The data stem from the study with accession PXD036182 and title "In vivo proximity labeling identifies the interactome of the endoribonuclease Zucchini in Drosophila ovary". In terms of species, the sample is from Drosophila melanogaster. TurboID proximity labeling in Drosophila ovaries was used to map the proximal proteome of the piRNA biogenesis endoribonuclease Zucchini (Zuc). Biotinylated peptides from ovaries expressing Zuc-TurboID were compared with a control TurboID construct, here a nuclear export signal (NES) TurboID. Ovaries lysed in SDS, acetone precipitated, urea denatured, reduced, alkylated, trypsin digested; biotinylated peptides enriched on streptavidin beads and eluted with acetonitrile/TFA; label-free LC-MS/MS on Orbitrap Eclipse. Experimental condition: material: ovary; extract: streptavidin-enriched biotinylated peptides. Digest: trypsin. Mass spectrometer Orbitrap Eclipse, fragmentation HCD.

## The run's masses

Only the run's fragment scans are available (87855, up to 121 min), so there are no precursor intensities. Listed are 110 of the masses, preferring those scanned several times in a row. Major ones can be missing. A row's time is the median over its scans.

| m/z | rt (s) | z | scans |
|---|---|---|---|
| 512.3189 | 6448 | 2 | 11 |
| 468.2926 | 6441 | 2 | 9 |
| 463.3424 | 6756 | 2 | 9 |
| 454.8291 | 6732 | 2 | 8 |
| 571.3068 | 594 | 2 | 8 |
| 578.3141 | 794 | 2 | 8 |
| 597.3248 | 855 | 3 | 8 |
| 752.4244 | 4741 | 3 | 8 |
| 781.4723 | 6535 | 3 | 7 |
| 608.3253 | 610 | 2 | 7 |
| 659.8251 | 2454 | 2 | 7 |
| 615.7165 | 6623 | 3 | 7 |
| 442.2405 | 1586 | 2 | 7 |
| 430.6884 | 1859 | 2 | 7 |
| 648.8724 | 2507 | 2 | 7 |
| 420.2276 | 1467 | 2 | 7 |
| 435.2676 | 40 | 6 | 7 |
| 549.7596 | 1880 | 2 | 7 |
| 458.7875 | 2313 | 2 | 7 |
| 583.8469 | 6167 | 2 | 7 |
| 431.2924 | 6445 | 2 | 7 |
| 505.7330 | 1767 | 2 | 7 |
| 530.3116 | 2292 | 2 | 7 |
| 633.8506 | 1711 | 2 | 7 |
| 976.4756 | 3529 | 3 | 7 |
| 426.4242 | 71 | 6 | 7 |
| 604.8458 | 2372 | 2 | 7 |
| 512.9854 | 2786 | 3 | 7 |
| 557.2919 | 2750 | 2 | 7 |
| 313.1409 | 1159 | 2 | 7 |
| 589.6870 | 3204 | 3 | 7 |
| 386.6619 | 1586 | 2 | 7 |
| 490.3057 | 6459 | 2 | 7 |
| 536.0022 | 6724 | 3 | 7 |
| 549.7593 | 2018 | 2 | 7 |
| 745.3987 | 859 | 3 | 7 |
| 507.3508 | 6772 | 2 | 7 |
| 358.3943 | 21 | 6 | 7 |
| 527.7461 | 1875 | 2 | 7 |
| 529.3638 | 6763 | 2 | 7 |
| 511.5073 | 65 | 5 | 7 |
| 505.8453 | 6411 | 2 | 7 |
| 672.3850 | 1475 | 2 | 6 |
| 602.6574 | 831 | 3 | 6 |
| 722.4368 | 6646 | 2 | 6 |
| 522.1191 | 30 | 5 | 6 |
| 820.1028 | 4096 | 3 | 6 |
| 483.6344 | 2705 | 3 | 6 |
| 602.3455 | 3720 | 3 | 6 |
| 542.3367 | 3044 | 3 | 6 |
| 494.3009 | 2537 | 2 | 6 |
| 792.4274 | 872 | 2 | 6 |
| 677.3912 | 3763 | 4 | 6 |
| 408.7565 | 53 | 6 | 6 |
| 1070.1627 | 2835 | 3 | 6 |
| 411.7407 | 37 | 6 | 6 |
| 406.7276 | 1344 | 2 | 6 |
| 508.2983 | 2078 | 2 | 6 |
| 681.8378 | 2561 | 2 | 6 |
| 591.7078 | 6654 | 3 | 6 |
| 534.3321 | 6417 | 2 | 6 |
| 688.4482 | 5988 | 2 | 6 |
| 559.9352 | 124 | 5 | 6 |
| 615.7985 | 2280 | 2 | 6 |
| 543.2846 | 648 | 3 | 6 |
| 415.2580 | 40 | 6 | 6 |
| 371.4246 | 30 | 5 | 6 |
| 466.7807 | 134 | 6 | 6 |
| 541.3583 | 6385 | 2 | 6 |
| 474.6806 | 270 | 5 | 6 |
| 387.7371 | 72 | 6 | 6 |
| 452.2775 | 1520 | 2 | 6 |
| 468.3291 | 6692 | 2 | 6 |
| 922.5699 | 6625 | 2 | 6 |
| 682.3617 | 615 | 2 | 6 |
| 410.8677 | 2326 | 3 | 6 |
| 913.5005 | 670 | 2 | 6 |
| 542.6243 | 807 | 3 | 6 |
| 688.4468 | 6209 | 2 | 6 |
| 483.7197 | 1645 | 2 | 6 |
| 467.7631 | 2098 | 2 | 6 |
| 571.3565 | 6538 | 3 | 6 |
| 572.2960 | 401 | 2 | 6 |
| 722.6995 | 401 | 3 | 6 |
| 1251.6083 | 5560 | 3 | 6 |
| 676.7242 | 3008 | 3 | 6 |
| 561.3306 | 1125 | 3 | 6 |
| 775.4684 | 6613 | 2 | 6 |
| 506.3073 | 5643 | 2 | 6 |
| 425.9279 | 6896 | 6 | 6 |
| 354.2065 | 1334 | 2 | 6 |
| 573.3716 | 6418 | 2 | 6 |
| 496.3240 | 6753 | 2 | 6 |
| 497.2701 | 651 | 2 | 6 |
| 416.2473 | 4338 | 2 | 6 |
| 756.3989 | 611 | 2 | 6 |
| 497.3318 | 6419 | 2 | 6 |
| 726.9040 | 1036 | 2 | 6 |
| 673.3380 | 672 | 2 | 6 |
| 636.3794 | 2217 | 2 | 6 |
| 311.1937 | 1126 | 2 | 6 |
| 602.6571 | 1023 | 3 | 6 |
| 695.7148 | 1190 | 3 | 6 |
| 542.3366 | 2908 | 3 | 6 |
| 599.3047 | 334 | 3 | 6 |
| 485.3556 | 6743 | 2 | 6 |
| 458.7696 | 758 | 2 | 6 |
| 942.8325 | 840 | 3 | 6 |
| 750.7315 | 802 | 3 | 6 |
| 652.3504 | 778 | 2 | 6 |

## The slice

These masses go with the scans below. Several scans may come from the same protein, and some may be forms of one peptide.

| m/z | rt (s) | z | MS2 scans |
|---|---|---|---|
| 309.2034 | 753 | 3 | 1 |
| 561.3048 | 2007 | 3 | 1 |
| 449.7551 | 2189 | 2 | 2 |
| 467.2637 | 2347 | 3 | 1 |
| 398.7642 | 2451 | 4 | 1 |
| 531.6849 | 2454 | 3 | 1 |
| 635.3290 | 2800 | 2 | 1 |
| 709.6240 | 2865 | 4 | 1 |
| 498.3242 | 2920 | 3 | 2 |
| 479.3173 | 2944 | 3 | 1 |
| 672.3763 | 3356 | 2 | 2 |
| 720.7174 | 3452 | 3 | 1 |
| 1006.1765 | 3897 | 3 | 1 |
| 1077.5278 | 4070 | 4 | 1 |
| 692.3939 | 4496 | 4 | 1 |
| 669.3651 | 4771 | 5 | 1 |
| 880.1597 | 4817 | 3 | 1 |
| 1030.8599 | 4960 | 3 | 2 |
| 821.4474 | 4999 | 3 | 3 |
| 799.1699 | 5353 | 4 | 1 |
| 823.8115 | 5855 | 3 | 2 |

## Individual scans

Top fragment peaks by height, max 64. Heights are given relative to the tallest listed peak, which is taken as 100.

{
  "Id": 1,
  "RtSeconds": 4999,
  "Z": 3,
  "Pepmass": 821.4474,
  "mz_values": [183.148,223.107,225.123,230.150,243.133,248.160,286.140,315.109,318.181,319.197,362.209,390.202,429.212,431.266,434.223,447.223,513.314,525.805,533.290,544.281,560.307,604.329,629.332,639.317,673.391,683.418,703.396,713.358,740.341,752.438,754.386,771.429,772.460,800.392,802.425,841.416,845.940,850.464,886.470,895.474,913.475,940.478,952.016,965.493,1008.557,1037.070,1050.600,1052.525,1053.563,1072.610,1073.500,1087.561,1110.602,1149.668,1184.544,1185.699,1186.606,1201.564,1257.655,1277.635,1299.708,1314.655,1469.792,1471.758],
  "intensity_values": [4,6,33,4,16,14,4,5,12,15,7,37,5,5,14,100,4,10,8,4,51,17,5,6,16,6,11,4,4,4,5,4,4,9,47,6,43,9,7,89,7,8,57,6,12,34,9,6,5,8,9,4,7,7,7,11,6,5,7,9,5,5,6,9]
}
Explained peaks: [(248.16, "y2 +TK"), (319.20, "y3 +A"), (434.22, "y4 +D"), (533.29, "y5 +V"), (604.33, "y6 +A"), (703.40, "y7 +V"), (850.46, "y8 +F"), (965.49, "y9 +D"), (1052.53, "y10 +S"), (1277.64, "y12 +PQ"), (639.32, "y12^2"), (802.43, "y15^2 +GRL"), (845.94, "y16^2 +S"), (895.47, "y17^2 +V"), (952.02, "y18^2 +I"), (1008.56, "y19^2 +L"), (1037.07, "y20^2 +G"), (1110.60, "y21^2 +F"), (243.13, "b2 +[Acetyl]-SL"), (390.20, "b3 +F"), (447.22, "b4 +G"), (560.31, "b5 +L"), (673.39, "b6 +I"), (772.46, "b7 +V"), (1072.61, "b10 +SGR"), (1185.70, "b11 +L"), (230.15, "y2-H2O"), (886.47, "y17-H2O^2"), (225.12, "b2-H2O"), (429.21, "b4-H2O"), (362.21, "a3"), (286.14, "internal-AVD"), (318.18, "internal-LFG"), (431.27, "internal-LFGL")]
Possible identities:
#1 [Acetyl]-SLFGLIVSGRLPQSDFVAVDATK - 99%
Source protein: Protein OPI10 homolog (CG13926, Q9W0C7)
Apparently also in the isolation window: LRPNLGTLNAVLQC[Carbamidomethyl]ISTFGNFK [z=3] - y6 713.36, b7 752.44, y7 800.39, y8 913.48, b10 1050.60, y9 1073.50, b11 1149.67, y10 1201.56, y11 1314.66

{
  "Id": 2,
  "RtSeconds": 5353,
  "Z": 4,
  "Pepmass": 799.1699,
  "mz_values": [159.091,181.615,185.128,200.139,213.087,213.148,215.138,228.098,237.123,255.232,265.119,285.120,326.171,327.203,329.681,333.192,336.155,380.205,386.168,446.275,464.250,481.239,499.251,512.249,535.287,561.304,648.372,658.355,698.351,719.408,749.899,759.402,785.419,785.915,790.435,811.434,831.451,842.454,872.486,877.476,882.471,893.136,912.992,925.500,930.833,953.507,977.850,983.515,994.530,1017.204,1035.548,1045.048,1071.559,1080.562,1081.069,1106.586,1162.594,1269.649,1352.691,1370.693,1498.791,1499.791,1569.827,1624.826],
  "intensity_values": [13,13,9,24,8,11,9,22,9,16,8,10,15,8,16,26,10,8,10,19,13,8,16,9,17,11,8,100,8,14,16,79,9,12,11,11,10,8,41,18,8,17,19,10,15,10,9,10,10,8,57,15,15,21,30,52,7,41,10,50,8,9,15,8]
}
Explained peaks: [(333.19, "y2 +WK"), (446.28, "y3 +L"), (561.30, "y4 +D"), (658.36, "y5 +P"), (329.68, "y5^2"), (759.40, "y6 +T"), (380.21, "y6^2"), (872.49, "y7 +L"), (1035.55, "y8 +Y"), (1106.59, "y9 +A"), (1269.65, "y10 +Y"), (1370.69, "y11 +T"), (1498.79, "y12 +K"), (749.90, "y12^2"), (1569.83, "y13 +A"), (785.42, "y13^2"), (877.48, "y15^2 +AI"), (912.99, "y16^2 +A"), (994.53, "y17^2 +Y"), (1045.05, "y18^2 +T"), (1080.56, "y19^2 +A"), (893.14, "y24^3"), (930.83, "y25^3 +L"), (983.52, "y27^3 +GT"), (1017.20, "y28^3 +T"), (1624.83, "b17"), (1352.69, "y11-H2O"), (228.10, "b3-H2O"), (285.12, "b4-H2O"), (386.17, "b5-H2O"), (499.25, "b6-H2O"), (185.13, "internal-AI"), (200.14, "internal-AK"), (213.09, "internal-PD"), (215.14, "internal-TL"), (237.12, "internal-TY-CO"), (265.12, "internal-TY"), (326.17, "internal-PDL"), (327.20, "internal-AAIA"), (336.16, "internal-ATY"), (464.25, "internal-KATY"), (512.25, "internal-PDLW"), (159.09, "Imm-W"), (785.92, "y13^2 M+1"), (1081.07, "y19^2 M+1"), (1499.79, "y12 M+1")]
Possible identities:
#1 GSTGTLGNFAKATYAAIAKTYAYLTPDLWK - 99%
Source protein: Small ribosomal subunit protein uS5 (RpS2, P31009)

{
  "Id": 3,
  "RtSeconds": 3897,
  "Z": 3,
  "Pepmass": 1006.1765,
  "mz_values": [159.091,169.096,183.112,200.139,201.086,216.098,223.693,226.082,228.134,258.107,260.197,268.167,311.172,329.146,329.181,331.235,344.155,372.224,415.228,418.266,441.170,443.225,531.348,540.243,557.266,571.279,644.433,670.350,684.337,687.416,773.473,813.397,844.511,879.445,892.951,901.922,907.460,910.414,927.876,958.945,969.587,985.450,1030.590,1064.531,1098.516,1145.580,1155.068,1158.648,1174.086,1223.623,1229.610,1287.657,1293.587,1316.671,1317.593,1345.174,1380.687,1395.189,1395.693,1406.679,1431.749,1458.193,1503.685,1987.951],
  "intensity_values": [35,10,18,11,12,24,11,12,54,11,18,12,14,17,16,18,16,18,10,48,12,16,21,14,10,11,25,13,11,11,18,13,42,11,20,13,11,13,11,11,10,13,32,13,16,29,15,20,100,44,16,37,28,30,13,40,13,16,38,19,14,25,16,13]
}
Explained peaks: [(260.20, "y2 +LK"), (331.24, "y3 +A"), (418.27, "y4 +S"), (531.35, "y5 +I"), (644.43, "y6 +L"), (773.47, "y7 +E"), (844.51, "y8 +A"), (1030.59, "y9 +W"), (1158.65, "y10 +Q"), (1431.75, "y13 +GSE"), (1145.58, "y19^2"), (1174.09, "y20^2 +G"), (1223.62, "y21^2 +V"), (1287.66, "y22^2 +Q"), (1395.19, "y24^2 +TN"), (228.13, "b2 +IN"), (329.18, "b3 +T"), (443.23, "b4 +N"), (571.28, "b5 +Q"), (670.35, "b6 +V"), (311.17, "b3-H2O"), (985.45, "b17-NH3^2"), (200.14, "a2"), (415.23, "a4"), (201.09, "internal-AE"), (216.10, "internal-NT"), (258.11, "internal-EQ"), (344.16, "internal-TNQ"), (159.09, "Imm-W"), (1395.69, "y24^2 M+1")]
Possible identities:
#1 INTNQVGYYRVNYGSEQWAELISALK - 99%
Source protein: Aminopeptidase (CG32473-RB, D3PFE8)

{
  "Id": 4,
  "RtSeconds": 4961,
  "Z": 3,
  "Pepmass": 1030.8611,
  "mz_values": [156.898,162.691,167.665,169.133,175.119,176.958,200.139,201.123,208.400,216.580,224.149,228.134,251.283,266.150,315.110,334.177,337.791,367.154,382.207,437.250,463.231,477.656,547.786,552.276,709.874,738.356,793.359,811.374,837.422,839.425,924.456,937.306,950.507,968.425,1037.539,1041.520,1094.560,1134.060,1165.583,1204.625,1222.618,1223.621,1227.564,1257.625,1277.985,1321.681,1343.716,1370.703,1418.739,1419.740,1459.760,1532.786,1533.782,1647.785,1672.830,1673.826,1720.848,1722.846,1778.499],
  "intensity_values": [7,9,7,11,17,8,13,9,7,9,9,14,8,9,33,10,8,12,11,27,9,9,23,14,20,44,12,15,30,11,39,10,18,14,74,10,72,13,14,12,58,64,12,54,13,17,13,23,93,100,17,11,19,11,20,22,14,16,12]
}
Explained peaks: [(175.12, "y1 +R"), (437.25, "y3 +YV"), (552.28, "y4 +D"), (738.36, "y5 +W"), (837.42, "y6 +V"), (950.51, "y7 +L"), (1222.62, "y10 +GQS"), (1321.68, "y11 +V"), (1418.74, "y12 +P"), (709.87, "y12^2"), (1532.79, "y13 +N"), (1720.85, "y15 +ST"), (811.37, "b6"), (924.46, "b7 +L"), (1037.54, "b8 +L"), (1094.56, "b9 +G"), (547.79, "b9^2"), (1257.63, "b10 +Y"), (1370.70, "b11 +I"), (1672.83, "b14 +STN"), (793.36, "b6-H2O"), (201.12, "internal-IS"), (334.18, "internal-LGY"), (382.21, "internal-PVGQ"), (1223.62, "y10 M+1"), (1419.74, "y12 M+1"), (1533.78, "y13 M+1"), (1673.83, "b14 M+1")]
Possible identities:
#1 RQDYFTLLGYISTNPVGQSLVWDYVR - 99%
Source protein: Aminopeptidase (CG32473-RB, D3PFE8)

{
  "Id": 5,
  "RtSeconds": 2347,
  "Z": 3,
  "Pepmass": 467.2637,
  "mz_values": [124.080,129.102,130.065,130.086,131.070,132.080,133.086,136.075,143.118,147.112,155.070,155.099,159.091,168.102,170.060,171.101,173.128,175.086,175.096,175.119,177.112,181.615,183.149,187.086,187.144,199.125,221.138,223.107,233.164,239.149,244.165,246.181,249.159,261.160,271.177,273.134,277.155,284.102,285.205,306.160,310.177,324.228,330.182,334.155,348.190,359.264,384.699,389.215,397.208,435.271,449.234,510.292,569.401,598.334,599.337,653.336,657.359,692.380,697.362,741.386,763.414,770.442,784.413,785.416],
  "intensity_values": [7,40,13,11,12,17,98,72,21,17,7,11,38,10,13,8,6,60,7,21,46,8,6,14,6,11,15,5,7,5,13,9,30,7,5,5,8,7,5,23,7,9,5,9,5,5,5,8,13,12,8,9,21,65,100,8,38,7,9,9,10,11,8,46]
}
Explained peaks: [(147.11, "y1 +K"), (246.18, "y2 +V"), (359.26, "y3 +L"), (569.40, "y5 +PI"), (285.21, "y5^2"), (129.10, "y1-H2O"), (130.09, "y1-NH3"), (284.10, "b2-NH3"), (273.13, "a2"), (159.09, "Imm-W")]
Possible identities:
#1 WNWDTKPILVK - 75%
Source protein: Betaine-homocysteine S-methyltransferase (Bhmt, Q9VJ31), if the peptide is right

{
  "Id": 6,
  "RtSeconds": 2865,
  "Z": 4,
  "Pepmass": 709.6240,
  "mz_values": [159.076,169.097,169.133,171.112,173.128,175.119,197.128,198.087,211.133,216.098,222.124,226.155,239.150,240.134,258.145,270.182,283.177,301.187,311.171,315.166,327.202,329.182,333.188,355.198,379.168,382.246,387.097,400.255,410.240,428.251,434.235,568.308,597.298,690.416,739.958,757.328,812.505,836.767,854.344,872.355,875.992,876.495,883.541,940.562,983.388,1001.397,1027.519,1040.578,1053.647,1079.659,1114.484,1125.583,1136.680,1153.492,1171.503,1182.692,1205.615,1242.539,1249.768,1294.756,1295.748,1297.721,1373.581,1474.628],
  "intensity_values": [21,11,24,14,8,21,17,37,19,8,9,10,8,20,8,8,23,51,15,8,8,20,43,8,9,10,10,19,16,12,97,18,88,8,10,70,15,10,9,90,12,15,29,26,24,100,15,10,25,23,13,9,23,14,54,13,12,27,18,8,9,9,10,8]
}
Explained peaks: [(175.12, "y1 +R"), (333.19, "y3 +SA"), (434.24, "y4 +T"), (597.30, "y5 +Y"), (757.33, "y6 +C[Carbamidomethyl]"), (379.17, "y6^2"), (872.36, "y7 +D"), (1001.40, "y8 +E"), (1114.48, "y9 +I"), (1171.50, "y10 +G"), (1242.54, "y11 +A"), (1373.58, "y12 +M"), (1474.63, "y13 +T"), (1027.52, "y18^2"), (1125.58, "y20^2 +PV"), (159.08, "b2 +GT"), (216.10, "b3 +G"), (329.18, "b4 +I"), (428.25, "b5 +V"), (854.34, "y7-H2O"), (983.39, "y8-H2O"), (1153.49, "y10-H2O"), (198.09, "b3-H2O"), (311.17, "b4-H2O"), (410.24, "b5-H2O"), (568.31, "b7-H2O"), (301.19, "a4"), (400.26, "a5"), (169.10, "internal-AP"), (169.13, "internal-PV-CO"), (171.11, "internal-GI"), (197.13, "internal-PV"), (226.16, "internal-PK"), (240.13, "internal-VSA-H2O"), (258.15, "internal-VSA"), (270.18, "internal-GIV"), (355.20, "internal-VSAP")]
Possible identities:
#1 GTGIVSAPVPKKLLTMAGIEDC[Carbamidomethyl]YTSAR - 99%
Source protein: Small ribosomal subunit protein uS5 (RpS2, P31009)

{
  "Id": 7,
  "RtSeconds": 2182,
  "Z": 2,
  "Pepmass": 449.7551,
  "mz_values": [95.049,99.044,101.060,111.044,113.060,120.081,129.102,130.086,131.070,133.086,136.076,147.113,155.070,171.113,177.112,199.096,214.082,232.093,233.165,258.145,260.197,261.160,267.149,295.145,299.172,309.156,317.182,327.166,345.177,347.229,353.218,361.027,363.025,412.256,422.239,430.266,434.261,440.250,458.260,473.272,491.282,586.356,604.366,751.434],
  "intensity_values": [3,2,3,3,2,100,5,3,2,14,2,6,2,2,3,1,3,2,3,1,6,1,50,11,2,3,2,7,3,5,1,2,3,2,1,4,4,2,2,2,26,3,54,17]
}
Explained peaks: [(147.11, "y1 +K"), (260.20, "y2 +L"), (347.23, "y3 +S"), (434.26, "y4 +S"), (491.28, "y5 +G"), (604.37, "y6 +L"), (751.43, "y7 +F"), (295.15, "b2 +FF"), (129.10, "y1-H2O"), (130.09, "y1-NH3"), (473.27, "y5-H2O"), (586.36, "y6-H2O"), (267.15, "a2"), (171.11, "internal-LG"), (214.08, "internal-GSS-H2O"), (232.09, "internal-GSS"), (233.17, "internal-FL-CO"), (258.15, "internal-LGS"), (261.16, "internal-FL"), (345.18, "internal-LGSS"), (120.08, "Imm-F")]
Possible identities:
#1 FFLGSSLK - 99%
Source protein: Small ribosomal subunit protein uS5 (RpS2, P31009)

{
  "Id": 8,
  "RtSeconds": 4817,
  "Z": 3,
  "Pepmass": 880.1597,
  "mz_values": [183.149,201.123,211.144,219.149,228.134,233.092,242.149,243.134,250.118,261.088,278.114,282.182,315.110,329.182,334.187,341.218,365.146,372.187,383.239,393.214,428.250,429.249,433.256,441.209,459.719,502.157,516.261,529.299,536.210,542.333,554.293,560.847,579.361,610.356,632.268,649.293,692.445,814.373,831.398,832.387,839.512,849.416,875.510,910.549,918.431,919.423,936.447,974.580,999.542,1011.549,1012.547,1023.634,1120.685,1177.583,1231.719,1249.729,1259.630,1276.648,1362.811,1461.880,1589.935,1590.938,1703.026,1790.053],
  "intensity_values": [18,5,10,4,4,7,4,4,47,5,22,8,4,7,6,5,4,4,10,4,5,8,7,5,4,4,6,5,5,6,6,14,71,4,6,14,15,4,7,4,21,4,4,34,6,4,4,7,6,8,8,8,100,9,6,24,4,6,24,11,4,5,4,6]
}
Explained peaks: [(383.24, "y3 +HVK"), (579.36, "y5 +PV"), (692.45, "y6 +I"), (839.51, "y7 +F"), (910.55, "y8 +A"), (1023.63, "y9 +I"), (1120.69, "y10 +P"), (560.85, "y10^2"), (1249.73, "y11 +E"), (1362.81, "y12 +L"), (1461.88, "y13 +V"), (1589.94, "y14 +Q"), (1703.03, "y15 +L"), (1790.05, "y16 +S"), (278.11, "b2 +NY"), (365.15, "b3 +S"), (536.21, "b5 +GN"), (649.29, "b6 +I"), (849.42, "b8 +SI"), (936.45, "b9 +S"), (1177.58, "b11 +LQ"), (1276.65, "b12 +V"), (1231.72, "y11-H2O"), (261.09, "b2-NH3"), (632.27, "b6-NH3"), (831.40, "b8-H2O"), (832.39, "b8-NH3"), (918.43, "b9-H2O"), (919.42, "b9-NH3"), (1259.63, "b12-NH3"), (250.12, "a2"), (183.15, "internal-PI-CO"), (201.12, "internal-IS"), (211.14, "internal-PI"), (228.13, "internal-NI"), (242.15, "internal-LQ"), (243.13, "internal-LE"), (282.18, "internal-PIA"), (329.18, "internal-SLQ"), (334.19, "internal-PVH"), (341.22, "internal-LQV"), (372.19, "internal-SGNI"), (428.25, "internal-NISI"), (429.25, "internal-PIAF"), (433.26, "internal-PVHV"), (542.33, "internal-PIAFI"), (1590.94, "y14 M+1")]
Possible identities:
#1 NYSGNISISLQVLEPIAFIPVHVK - 99%
Source protein: Aminopeptidase (CG32473-RB, D3PFE8)

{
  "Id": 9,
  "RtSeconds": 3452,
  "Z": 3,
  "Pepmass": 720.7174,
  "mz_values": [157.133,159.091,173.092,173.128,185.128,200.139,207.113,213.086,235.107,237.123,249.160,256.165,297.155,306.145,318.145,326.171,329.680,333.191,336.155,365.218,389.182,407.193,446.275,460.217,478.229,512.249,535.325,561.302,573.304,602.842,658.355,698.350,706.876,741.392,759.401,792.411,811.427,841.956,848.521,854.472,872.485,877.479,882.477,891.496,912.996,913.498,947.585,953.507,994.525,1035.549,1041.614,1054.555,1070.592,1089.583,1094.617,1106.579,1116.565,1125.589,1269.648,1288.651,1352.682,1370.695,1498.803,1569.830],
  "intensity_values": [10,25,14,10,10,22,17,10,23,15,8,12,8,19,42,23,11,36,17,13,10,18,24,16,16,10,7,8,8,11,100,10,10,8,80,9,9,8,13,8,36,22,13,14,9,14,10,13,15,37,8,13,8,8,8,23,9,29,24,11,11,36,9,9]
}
Compared with scan 2, this peptide measures about 1033.52 Da lighter. The peaks in common include that scan's y9, y10, y11, y12, y13, y15^2, y16^2 and y17^2.
Explained peaks: [(333.19, "y2 +WK"), (446.28, "y3 +L"), (561.30, "y4 +D"), (658.36, "y5 +P"), (329.68, "y5^2"), (759.40, "y6 +T"), (872.49, "y7 +L"), (1035.55, "y8 +Y"), (1106.58, "y9 +A"), (1269.65, "y10 +Y"), (1370.70, "y11 +T"), (1498.80, "y12 +K"), (1569.83, "y13 +A"), (841.96, "y14^2 +I"), (877.48, "y15^2 +A"), (913.00, "y16^2 +A"), (994.53, "y17^2 +Y"), (173.09, "b2 +AT"), (336.16, "b3 +Y"), (407.19, "b4 +A"), (478.23, "b5 +A"), (891.50, "b9"), (1054.56, "b10 +Y"), (1125.59, "b11 +A"), (1288.65, "b12 +Y"), (741.39, "y6-H2O"), (854.47, "y7-H2O"), (1352.68, "y11-H2O"), (318.15, "b3-H2O"), (389.18, "b4-H2O"), (460.22, "b5-H2O"), (573.30, "b6-H2O"), (157.13, "internal-AI-CO"), (185.13, "internal-AI"), (200.14, "internal-AK"), (207.11, "internal-YA-CO"), (213.09, "internal-PD"), (235.11, "internal-YA"), (256.17, "internal-AAI"), (306.15, "internal-YAA"), (326.17, "internal-PDL"), (512.25, "internal-PDLW"), (159.09, "Imm-W"), (913.50, "y16^2 M+1")]
Possible identities:
#1 ATYAAIAKTYAYLTPDLWK - 99%
Source protein: Small ribosomal subunit protein uS5 (RpS2, P31009)

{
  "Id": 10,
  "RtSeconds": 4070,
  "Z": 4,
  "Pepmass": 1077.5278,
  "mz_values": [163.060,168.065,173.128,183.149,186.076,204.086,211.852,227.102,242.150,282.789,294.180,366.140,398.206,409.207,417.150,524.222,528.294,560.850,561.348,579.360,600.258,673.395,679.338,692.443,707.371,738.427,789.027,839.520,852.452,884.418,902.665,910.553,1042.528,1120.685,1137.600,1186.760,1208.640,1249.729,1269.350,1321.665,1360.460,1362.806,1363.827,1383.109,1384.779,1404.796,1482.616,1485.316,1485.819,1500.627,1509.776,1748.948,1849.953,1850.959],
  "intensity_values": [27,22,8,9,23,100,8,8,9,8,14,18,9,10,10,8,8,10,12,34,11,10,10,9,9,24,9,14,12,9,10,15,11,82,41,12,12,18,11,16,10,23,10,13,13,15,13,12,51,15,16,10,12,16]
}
Explained peaks: no assignments
Possible identities: unknown

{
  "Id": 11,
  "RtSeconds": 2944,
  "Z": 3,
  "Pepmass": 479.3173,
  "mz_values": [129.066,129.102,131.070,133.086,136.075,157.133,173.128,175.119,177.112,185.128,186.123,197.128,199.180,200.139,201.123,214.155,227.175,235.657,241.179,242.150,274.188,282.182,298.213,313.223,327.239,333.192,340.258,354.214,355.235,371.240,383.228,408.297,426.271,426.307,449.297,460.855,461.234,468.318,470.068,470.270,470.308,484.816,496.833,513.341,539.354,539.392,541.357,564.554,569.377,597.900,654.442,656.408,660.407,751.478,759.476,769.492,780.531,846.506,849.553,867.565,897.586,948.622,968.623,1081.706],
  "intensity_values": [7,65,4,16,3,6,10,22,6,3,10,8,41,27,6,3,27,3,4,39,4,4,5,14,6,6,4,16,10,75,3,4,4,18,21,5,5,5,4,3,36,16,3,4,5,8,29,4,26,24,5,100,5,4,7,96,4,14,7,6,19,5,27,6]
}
Explained peaks: [(175.12, "y1 +R"), (274.19, "y2 +V"), (371.24, "y3 +P"), (186.12, "y3^2"), (470.31, "y4 +V"), (235.66, "y4^2"), (569.38, "y5 +V"), (656.41, "y6 +S"), (769.49, "y7 +L"), (897.59, "y8 +K"), (449.30, "y8^2"), (968.62, "y9 +A"), (484.82, "y9^2"), (1081.71, "y10 +L"), (541.36, "y10^2"), (597.90, "y11^2 +I"), (654.44, "y12^2 +I"), (129.07, "b2 +GA"), (242.15, "b3 +I"), (355.24, "b4 +I"), (468.32, "b5 +L"), (539.35, "b6 +A"), (780.53, "b8 +KL"), (867.57, "b9 +S"), (354.21, "y3-NH3"), (751.48, "y7-H2O"), (849.55, "b9-H2O"), (948.62, "b10-H2O"), (214.16, "a3"), (327.24, "a4"), (157.13, "internal-AI-CO"), (173.13, "internal-LS-CO"), (185.13, "internal-AI"), (197.13, "internal-VP"), (199.18, "internal-II-CO"), (200.14, "internal-AK"), (201.12, "internal-LS"), (227.18, "internal-II"), (298.21, "internal-AII"), (313.22, "internal-LAK"), (340.26, "internal-IIL"), (383.23, "internal-SVVP"), (426.31, "internal-ILAK")]
Possible identities:
#1 GAIILAKLSVVPVR - 99%
Source protein: Small ribosomal subunit protein uS5 (RpS2, P31009)

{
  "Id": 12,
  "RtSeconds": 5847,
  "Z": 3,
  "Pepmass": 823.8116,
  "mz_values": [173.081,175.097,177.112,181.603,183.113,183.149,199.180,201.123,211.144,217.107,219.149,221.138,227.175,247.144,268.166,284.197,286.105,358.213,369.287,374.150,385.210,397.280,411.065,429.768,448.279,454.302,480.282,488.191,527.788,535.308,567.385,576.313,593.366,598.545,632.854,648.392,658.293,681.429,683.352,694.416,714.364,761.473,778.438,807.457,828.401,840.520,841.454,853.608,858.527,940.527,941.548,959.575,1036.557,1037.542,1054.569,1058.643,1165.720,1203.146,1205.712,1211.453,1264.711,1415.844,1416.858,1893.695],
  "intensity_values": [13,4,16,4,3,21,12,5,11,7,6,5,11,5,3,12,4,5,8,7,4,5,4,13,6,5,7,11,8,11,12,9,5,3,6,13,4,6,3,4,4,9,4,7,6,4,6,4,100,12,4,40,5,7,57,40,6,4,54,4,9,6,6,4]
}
Explained peaks: [(448.28, "y4"), (535.31, "y5 +S"), (648.39, "y6 +L"), (761.47, "y7 +L"), (858.53, "y8 +P"), (429.77, "y8^2"), (959.58, "y9 +T"), (1058.64, "y10 +V"), (1205.71, "y11 +F"), (1415.84, "y13 +PL"), (227.18, "b2 +LL"), (284.20, "b3 +G"), (397.28, "b4 +I"), (454.30, "b5 +G"), (567.39, "b6 +L"), (681.43, "b7 +N"), (841.45, "b8 +C[Carbamidomethyl]"), (940.53, "b9 +V"), (1054.57, "b10 +N"), (1264.71, "b12 +PL"), (840.52, "y8-H2O"), (1036.56, "b10-H2O"), (1037.54, "b10-NH3"), (199.18, "a2"), (369.29, "a4"), (183.11, "internal-VT-H2O"), (183.15, "internal-PL-CO"), (201.12, "internal-VT"), (211.14, "internal-PL"), (219.15, "internal-FV-CO"), (247.14, "internal-FV"), (358.21, "internal-PLF"), (374.15, "internal-NC[Carbamidomethyl]V"), (488.19, "internal-NC[Carbamidomethyl]VN"), (1416.86, "y13 M+1")]
Possible identities:
#1 LLGIGLNC[Carbamidomethyl]VNPLFVTPLLSSLTK - 99%
Source protein: Betaine-homocysteine S-methyltransferase (Bhmt, Q9VJ31)

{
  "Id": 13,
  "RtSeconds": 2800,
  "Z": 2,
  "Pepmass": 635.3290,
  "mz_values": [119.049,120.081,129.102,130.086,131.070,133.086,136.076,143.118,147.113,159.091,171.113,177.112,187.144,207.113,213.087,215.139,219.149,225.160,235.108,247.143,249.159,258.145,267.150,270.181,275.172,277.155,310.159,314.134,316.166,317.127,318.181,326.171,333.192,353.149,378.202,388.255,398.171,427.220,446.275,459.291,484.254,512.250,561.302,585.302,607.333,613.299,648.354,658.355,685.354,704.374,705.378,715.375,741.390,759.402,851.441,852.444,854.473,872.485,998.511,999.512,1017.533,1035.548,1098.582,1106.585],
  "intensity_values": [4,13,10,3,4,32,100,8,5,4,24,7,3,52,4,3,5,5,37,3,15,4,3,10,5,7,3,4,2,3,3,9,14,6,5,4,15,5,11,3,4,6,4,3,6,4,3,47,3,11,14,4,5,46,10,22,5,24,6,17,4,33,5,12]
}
Relative to scan 9, the neutral mass is about 890.49 Da lighter. Recurring here: that scan's y2, y3, y4, y5, y6, y7, y8 and y9. Moved by the same mass: scan 9's b11 to 235.11 (b2 here), b12 to 398.17 (b3 here).
Explained peaks: [(147.11, "y1 +K"), (333.19, "y2 +W"), (446.28, "y3 +L"), (561.30, "y4 +D"), (658.36, "y5 +P"), (759.40, "y6 +T"), (872.49, "y7 +L"), (1035.55, "y8 +Y"), (1106.59, "y9 +A"), (235.11, "b2 +YA"), (398.17, "b3 +Y"), (129.10, "y1-H2O"), (130.09, "y1-NH3"), (316.17, "y2-NH3"), (741.39, "y6-H2O"), (854.47, "y7-H2O"), (1017.53, "y8-H2O"), (207.11, "a2"), (187.14, "internal-LT-CO"), (213.09, "internal-PD"), (215.14, "internal-LT"), (249.16, "internal-YL-CO"), (277.16, "internal-YL"), (314.13, "internal-TPD"), (326.17, "internal-PDL"), (378.20, "internal-YLT"), (427.22, "internal-LTPD"), (512.25, "internal-PDLW"), (136.08, "Imm-Y"), (159.09, "Imm-W")]
Possible identities:
#1 YAYLTPDLWK - 99%
Source protein: Small ribosomal subunit protein uS5 (RpS2, P31009)

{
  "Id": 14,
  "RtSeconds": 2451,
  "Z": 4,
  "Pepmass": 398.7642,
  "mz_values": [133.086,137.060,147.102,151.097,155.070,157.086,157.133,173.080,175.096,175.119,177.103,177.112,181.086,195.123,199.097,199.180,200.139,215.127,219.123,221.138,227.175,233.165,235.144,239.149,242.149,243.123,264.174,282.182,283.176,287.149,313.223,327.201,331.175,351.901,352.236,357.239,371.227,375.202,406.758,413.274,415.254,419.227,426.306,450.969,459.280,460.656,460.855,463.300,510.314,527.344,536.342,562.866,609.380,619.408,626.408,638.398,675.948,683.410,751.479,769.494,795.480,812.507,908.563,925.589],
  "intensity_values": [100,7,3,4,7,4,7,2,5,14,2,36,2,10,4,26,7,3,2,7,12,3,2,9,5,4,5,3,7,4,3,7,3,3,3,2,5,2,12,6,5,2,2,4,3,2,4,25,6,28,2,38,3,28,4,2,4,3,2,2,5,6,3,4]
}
Relative to scan 11, this peptide measures about 156.10 Da heavier. The peaks in common include that scan's b3 and y1. Shifted by that mass, divided by the ion's charge: that scan's y3 to 527.34 (y4 here), y3^2 to 264.17 (y4^2 here), y4 to 626.41 (y5 here), y6 to 812.51 (y7 here), y7 to 925.59 (y8 here).
Explained peaks: [(175.12, "y1 +R"), (527.34, "y4 +PVR"), (264.17, "y4^2"), (626.41, "y5 +V"), (812.51, "y7 +SV"), (406.76, "y7^2"), (925.59, "y8 +L"), (463.30, "y8^2"), (351.90, "y9^3 +K"), (562.87, "y10^2 +A"), (619.41, "y11^2 +L"), (413.27, "y11^3"), (675.95, "y12^2 +I"), (450.97, "y12^3"), (242.15, "b3 +GAI"), (510.31, "y4-NH3"), (609.38, "y5-NH3"), (795.48, "y7-NH3"), (908.56, "y8-NH3"), (313.22, "internal-LAK"), (426.31, "internal-ILAK"), (352.24, "y9^3 M+1")]
Possible identities:
#1 GAIILAKLSVVPVRR - 99%
Source protein: Small ribosomal subunit protein uS5 (RpS2, P31009)

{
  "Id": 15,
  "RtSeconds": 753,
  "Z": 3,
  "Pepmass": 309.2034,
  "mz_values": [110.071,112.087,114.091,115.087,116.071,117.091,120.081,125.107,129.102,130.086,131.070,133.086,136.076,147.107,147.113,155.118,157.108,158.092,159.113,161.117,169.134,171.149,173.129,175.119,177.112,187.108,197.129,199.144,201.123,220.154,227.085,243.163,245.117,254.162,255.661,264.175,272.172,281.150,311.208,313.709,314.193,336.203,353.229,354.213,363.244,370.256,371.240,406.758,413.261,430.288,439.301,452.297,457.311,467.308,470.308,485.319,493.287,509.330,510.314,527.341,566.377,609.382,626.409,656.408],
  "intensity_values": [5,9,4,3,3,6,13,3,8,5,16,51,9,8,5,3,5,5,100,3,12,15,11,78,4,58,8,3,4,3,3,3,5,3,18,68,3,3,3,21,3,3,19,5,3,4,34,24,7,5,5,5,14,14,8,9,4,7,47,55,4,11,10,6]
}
Against scan 14, the neutral mass is about 666.44 Da lighter. Shared peaks include scan 14's y1, y4, y4^2, y5 and y7^2.
Explained peaks: [(175.12, "y1 +R"), (430.29, "y3 +VR"), (527.34, "y4 +P"), (264.18, "y4^2"), (626.41, "y5 +V"), (313.71, "y5^2"), (363.24, "y6^2 +V"), (406.76, "y7^2 +S"), (201.12, "b2 +LS"), (157.11, "y1-H2O"), (158.09, "y1-NH3"), (314.19, "y2-NH3"), (413.26, "y3-NH3"), (509.33, "y4-H2O"), (510.31, "y4-NH3"), (255.66, "y4-NH3^2"), (609.38, "y5-NH3"), (173.13, "a2"), (159.11, "internal-SV-CO"), (169.13, "internal-VP-CO"), (171.15, "internal-VV-CO"), (187.11, "internal-SV"), (197.13, "internal-VP"), (199.14, "internal-VV"), (353.23, "internal-PVR"), (452.30, "internal-VPVR"), (112.09, "Imm-R-NH3")]
Possible identities:
#1 LSVVPVRR - 99%
Source protein: Small ribosomal subunit protein uS5 (RpS2, P31009)

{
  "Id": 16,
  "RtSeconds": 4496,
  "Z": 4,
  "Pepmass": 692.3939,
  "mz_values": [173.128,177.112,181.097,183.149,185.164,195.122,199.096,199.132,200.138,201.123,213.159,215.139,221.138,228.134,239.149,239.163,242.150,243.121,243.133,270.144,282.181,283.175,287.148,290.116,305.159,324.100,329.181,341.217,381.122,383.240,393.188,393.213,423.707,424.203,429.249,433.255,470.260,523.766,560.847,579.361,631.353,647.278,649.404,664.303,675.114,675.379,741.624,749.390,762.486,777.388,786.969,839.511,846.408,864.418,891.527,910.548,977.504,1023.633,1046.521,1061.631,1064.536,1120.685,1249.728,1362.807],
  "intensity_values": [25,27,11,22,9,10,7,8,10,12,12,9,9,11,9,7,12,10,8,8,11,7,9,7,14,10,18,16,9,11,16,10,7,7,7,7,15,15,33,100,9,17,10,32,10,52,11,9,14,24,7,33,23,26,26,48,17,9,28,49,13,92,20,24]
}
Compared with scan 8, the neutral mass is about 128.09 Da heavier. The peaks in common include that scan's y5, y7, y8, y9, y10, y10^2, y11 and y12. Shifted by that mass: that scan's b5 to 664.30 (b6 here), b6 to 777.39 (b7 here), b8 to 977.50 (b9 here), b9 to 1064.54 (b10 here).
Explained peaks: [(383.24, "y3 +HVK"), (579.36, "y5 +PV"), (839.51, "y7 +FI"), (910.55, "y8 +A"), (1023.63, "y9 +I"), (1120.69, "y10 +P"), (560.85, "y10^2"), (1249.73, "y11 +E"), (1362.81, "y12 +L"), (664.30, "b6"), (777.39, "b7 +I"), (864.42, "b8 +S"), (977.50, "b9 +I"), (1064.54, "b10 +S"), (647.28, "b6-NH3"), (846.41, "b8-H2O"), (423.71, "b8-H2O^2"), (424.20, "b8-NH3^2"), (1046.52, "b10-H2O"), (523.77, "b10-H2O^2"), (749.39, "a7"), (173.13, "internal-IS-CO"), (185.16, "internal-VL-CO"), (200.14, "internal-NI-CO"), (201.12, "internal-IS"), (213.16, "internal-VL"), (215.14, "internal-LE-CO"), (228.13, "internal-NI"), (242.15, "internal-LQ"), (243.13, "internal-LE"), (282.18, "internal-PIA"), (329.18, "internal-SLQ"), (341.22, "internal-LQV"), (429.25, "internal-PIAF"), (433.26, "internal-PVHV"), (470.26, "internal-QVLE")]
Possible identities:
#1 KNYSGNISISLQVLEPIAFIPVHVK - 99%
Source protein: Aminopeptidase (CG32473-RB, D3PFE8)

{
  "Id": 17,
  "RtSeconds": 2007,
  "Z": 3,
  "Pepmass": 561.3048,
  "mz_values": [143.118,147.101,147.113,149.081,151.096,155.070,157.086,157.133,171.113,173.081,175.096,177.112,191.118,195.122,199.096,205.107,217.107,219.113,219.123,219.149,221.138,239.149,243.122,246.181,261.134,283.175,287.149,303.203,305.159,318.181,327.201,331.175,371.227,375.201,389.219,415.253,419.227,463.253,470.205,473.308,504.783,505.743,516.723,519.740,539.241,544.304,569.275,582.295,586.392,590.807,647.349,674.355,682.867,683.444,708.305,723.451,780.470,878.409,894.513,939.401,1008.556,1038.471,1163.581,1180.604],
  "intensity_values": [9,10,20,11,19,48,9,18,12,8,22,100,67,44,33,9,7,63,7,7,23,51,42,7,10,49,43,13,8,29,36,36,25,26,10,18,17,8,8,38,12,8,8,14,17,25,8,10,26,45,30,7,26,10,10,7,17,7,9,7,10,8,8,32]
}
Explained peaks: [(147.11, "y1 +K"), (246.18, "y2 +V"), (303.20, "y3 +G"), (473.31, "y5 +GL"), (586.39, "y6 +I"), (723.45, "y7 +H"), (780.47, "y8 +G"), (894.51, "y9 +N"), (1008.56, "y10 +N"), (504.78, "y10^2"), (1180.60, "y12 +GD"), (590.81, "y12^2"), (647.35, "y13^2 +I"), (682.87, "y14^2 +A"), (219.11, "b2 +AF"), (318.18, "b3 +V"), (389.22, "b4 +A"), (674.36, "b7 +IGD"), (1163.58, "y12-NH3"), (582.30, "y12-NH3^2"), (191.12, "a2"), (327.20, "internal-GLGV")]
Possible identities:
#1 AFVAIGDNNGHIGLGVK - 99%
Source protein: Small ribosomal subunit protein uS5 (RpS2, P31009)

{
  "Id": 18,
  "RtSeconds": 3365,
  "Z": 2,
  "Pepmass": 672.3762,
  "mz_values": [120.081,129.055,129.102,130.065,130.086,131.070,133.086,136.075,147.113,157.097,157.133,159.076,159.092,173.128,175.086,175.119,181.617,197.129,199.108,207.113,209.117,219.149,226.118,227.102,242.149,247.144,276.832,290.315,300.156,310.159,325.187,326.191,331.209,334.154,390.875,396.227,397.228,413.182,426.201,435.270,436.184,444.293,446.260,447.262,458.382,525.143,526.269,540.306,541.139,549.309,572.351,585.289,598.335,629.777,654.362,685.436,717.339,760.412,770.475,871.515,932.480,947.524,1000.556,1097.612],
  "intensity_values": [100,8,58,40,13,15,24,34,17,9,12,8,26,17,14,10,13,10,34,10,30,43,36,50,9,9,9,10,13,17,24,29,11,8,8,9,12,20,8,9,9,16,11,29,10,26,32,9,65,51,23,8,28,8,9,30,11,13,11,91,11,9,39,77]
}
Explained peaks: [(175.12, "y1 +R"), (331.21, "y3 +GV"), (444.29, "y4 +L"), (572.35, "y5 +Q"), (685.44, "y6 +I"), (871.52, "y7 +W"), (1000.56, "y8 +E"), (1097.61, "y9 +P"), (549.31, "y9^2"), (247.14, "b2 +FV"), (540.31, "y9-H2O^2"), (219.15, "a2"), (413.18, "internal-PEW"), (526.27, "internal-PEWI"), (120.08, "Imm-F"), (159.09, "Imm-W")]
Possible identities:
#1 FVPEWIQLGVR - 99%
Source protein: Betaine-homocysteine S-methyltransferase (Bhmt, Q9VJ31)

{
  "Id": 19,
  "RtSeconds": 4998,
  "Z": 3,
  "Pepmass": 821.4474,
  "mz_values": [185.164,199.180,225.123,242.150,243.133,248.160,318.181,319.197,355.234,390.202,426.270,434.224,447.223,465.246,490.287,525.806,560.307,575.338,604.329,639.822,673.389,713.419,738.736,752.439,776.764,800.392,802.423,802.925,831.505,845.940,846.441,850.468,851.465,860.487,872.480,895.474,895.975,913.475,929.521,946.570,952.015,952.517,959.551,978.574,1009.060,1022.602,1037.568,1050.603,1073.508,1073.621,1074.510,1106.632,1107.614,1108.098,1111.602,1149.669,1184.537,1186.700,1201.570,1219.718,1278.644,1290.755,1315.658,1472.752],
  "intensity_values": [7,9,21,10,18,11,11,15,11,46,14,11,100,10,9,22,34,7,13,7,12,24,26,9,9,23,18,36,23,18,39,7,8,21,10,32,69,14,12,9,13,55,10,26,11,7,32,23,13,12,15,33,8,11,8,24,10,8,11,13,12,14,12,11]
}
The same precursor as scan 1 and at about the same time. Recurring here: scan 1's y3, y4, y6, y8, y15^2, y16^2, y17^2 and y18^2.
Explained peaks: [(248.16, "y2 +TK"), (319.20, "y3 +A"), (434.22, "y4 +D"), (604.33, "y6 +AV"), (850.47, "y8 +FV"), (802.42, "y15^2"), (845.94, "y16^2 +S"), (895.47, "y17^2 +V"), (952.02, "y18^2 +I"), (243.13, "b2 +[Acetyl]-SL"), (390.20, "b3 +F"), (447.22, "b4 +G"), (560.31, "b5 +L"), (673.39, "b6 +I"), (1108.10, "b21^2"), (225.12, "b2-H2O"), (318.18, "internal-LFG"), (851.47, "y8 M+1")]
Possible identities:
#1 [Acetyl]-SLFGLIVSGRLPQSDFVAVDATK - 99%
Source protein: Protein OPI10 homolog (CG13926, Q9W0C7)
Apparently also in the isolation window: LRPNLGTLNAVLQC[Carbamidomethyl]ISTFGNFK [z=3] - y4 465.25, b7 752.44, y7 800.39, y8 913.48, b10 1050.60, y9 1073.51, b11 1149.67, y10 1201.57

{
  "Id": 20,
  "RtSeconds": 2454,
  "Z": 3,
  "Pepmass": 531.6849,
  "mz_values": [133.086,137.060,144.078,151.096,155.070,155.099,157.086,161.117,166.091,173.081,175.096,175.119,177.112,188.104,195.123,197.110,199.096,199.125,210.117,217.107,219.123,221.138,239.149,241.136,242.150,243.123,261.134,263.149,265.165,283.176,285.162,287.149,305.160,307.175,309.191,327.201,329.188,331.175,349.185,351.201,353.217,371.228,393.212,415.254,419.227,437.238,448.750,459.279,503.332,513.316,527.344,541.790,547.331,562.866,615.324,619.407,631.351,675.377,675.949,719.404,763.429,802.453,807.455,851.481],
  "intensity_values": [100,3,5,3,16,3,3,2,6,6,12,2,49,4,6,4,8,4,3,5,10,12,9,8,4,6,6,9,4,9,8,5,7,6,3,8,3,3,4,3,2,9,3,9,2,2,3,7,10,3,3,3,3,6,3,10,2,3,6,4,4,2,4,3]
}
Explained peaks: [(175.12, "y1 +R"), (527.34, "y4 +PVR"), (562.87, "y10^2"), (619.41, "y11^2 +L"), (675.95, "y12^2 +I"), (242.15, "b3 +GAI")]
Possible identities:
#1 GAIILAKLSVVPVRR selected as M+1 - 65%
Source protein: Small ribosomal subunit protein uS5 (RpS2, P31009), if the peptide is right

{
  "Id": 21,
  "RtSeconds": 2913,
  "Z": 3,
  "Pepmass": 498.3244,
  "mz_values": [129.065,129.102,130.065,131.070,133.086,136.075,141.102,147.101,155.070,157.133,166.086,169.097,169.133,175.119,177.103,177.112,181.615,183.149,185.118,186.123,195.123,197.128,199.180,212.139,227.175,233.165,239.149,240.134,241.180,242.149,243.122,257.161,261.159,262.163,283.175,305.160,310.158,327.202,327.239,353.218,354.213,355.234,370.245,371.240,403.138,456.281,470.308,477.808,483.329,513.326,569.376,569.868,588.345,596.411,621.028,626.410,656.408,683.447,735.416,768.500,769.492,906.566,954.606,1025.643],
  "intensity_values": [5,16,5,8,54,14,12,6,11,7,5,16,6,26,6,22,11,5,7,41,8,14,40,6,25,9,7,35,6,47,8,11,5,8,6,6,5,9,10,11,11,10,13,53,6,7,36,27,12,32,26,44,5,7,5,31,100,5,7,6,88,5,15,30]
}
Compared with scan 11, this peptide measures about 57.02 Da heavier. Shared peaks include scan 11's b4, y1, y3, y3^2, y4, y5, y6 and y7. Moved by the same mass, divided by the ion's charge: that scan's y8 to 954.61, y8^2 to 477.81, y9 to 1025.64, y9^2 to 513.33, y10^2 to 569.87.
Explained peaks: [(175.12, "y1 +R"), (371.24, "y3 +PV"), (186.12, "y3^2"), (470.31, "y4 +V"), (569.38, "y5 +V"), (656.41, "y6 +S"), (769.49, "y7 +L"), (954.61, "y8 +K[Carbamidomethyl]"), (477.81, "y8^2"), (1025.64, "y9 +A"), (513.33, "y9^2"), (569.87, "y10^2 +L"), (626.41, "y11^2 +I"), (129.07, "b2 +GA"), (242.15, "b3 +I"), (355.23, "b4 +I"), (257.16, "y2-NH3"), (354.21, "y3-NH3"), (327.24, "a4"), (169.13, "internal-VP-CO"), (197.13, "internal-VP"), (199.18, "internal-II-CO"), (227.18, "internal-II"), (370.25, "internal-LAK[Carbamidomethyl]"), (483.33, "internal-ILAK[Carbamidomethyl]")]
Possible identities:
#1 GAIILAK[Carbamidomethyl]LSVVPVR - 90%
Source protein: Small ribosomal subunit protein uS5 (RpS2, P31009)

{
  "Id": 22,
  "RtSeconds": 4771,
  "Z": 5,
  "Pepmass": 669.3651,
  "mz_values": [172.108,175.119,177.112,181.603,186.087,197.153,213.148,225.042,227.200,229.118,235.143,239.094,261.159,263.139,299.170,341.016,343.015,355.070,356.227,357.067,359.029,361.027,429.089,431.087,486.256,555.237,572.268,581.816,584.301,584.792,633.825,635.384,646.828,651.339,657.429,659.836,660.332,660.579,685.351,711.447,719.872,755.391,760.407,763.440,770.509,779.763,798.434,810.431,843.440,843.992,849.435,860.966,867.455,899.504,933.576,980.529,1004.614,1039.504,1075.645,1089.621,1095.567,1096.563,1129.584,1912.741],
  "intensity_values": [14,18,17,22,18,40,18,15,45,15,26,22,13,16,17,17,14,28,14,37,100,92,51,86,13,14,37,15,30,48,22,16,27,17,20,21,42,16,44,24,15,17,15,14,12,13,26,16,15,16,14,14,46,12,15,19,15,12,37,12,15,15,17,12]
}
Explained peaks: [(175.12, "y1 +R"), (711.45, "y6"), (356.23, "y6^2"), (1129.58, "y10"), (633.83, "y11^2 +H"), (581.82, "b11^2"), (719.87, "b13^2 +FE"), (755.39, "b14^2 +A")]
Possible identities:
#1 VQHSNAKNAVLFEAINLIIHSDSEPNLLVR selected as M+1 - 50%
#2 VQHSNAKNAVLFEAIN[Deamidated]LIIHSDSEPNLLVR - 10%
Source protein: AP-2 complex subunit alpha (AP-2alpha, P91926), if the peptide is right

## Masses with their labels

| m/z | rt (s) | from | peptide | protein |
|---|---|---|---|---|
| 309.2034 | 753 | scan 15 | LSVVPVRR | RpS2 |
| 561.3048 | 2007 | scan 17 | AFVAIGDNNGHIGLGVK | RpS2 |
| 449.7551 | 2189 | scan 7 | FFLGSSLK | RpS2 |
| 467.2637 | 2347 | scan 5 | WNWDTKPILVK (uncertain) | Bhmt, if the peptide is right |
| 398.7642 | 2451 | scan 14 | GAIILAKLSVVPVRR | RpS2 |
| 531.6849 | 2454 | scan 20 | GAIILAKLSVVPVRR selected as M+1 (uncertain) | RpS2, if the peptide is right |
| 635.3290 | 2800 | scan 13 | YAYLTPDLWK | RpS2 |
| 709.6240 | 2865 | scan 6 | GTGIVSAPVPKKLLTMAGIEDC[Carbamidomethyl]YTSAR | RpS2 |
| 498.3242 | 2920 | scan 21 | GAIILAK[Carbamidomethyl]LSVVPVR | RpS2 |
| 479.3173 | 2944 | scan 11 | GAIILAKLSVVPVR | RpS2 |
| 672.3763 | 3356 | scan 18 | FVPEWIQLGVR | Bhmt |
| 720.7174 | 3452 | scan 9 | ATYAAIAKTYAYLTPDLWK | RpS2 |
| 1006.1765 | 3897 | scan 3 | INTNQVGYYRVNYGSEQWAELISALK | Aminopeptidase (D3PFE8) |
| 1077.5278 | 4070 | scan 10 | unlabelled | - |
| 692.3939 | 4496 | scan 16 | KNYSGNISISLQVLEPIAFIPVHVK | Aminopeptidase (D3PFE8) |
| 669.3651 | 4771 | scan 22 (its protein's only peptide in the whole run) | VQHSNAKNAVLFEAINLIIHSDSEPNLLVR selected as M+1 (uncertain) | AP-2alpha, if the peptide is right (rests on one peptide) |
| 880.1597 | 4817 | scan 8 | NYSGNISISLQVLEPIAFIPVHVK | Aminopeptidase (D3PFE8) |
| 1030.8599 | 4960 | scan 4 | RQDYFTLLGYISTNPVGQSLVWDYVR | Aminopeptidase (D3PFE8) |
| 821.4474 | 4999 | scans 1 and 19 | [Acetyl]-SLFGLIVSGRLPQSDFVAVDATK | CG13926 |
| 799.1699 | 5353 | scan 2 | GSTGTLGNFAKATYAAIAKTYAYLTPDLWK | RpS2 |
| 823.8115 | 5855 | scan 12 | LLGIGLNC[Carbamidomethyl]VNPLFVTPLLSSLTK | Bhmt |

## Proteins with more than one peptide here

- Scans 2, 6, 7, 9, 11, 13, 14, 15, 17 and 21: 9 peptides of Small ribosomal subunit protein uS5 (RpS2, P31009). These scans cover residues 79-86, 109-125, 136-150 and 184-240 of its 267 residues. Scan 20 may belong here too.
- Scans 3, 4, 8 and 16: 4 peptides of Aminopeptidase (CG32473-RB, D3PFE8). These scans cover residues 80-104, 595-620 and 823-848 of its 941 residues.
- Scans 12 and 18: 2 peptides of Betaine-homocysteine S-methyltransferase (Bhmt, Q9VJ31). These scans cover residues 236-258 and 294-304 of its 331 residues. Scan 5 may belong here too.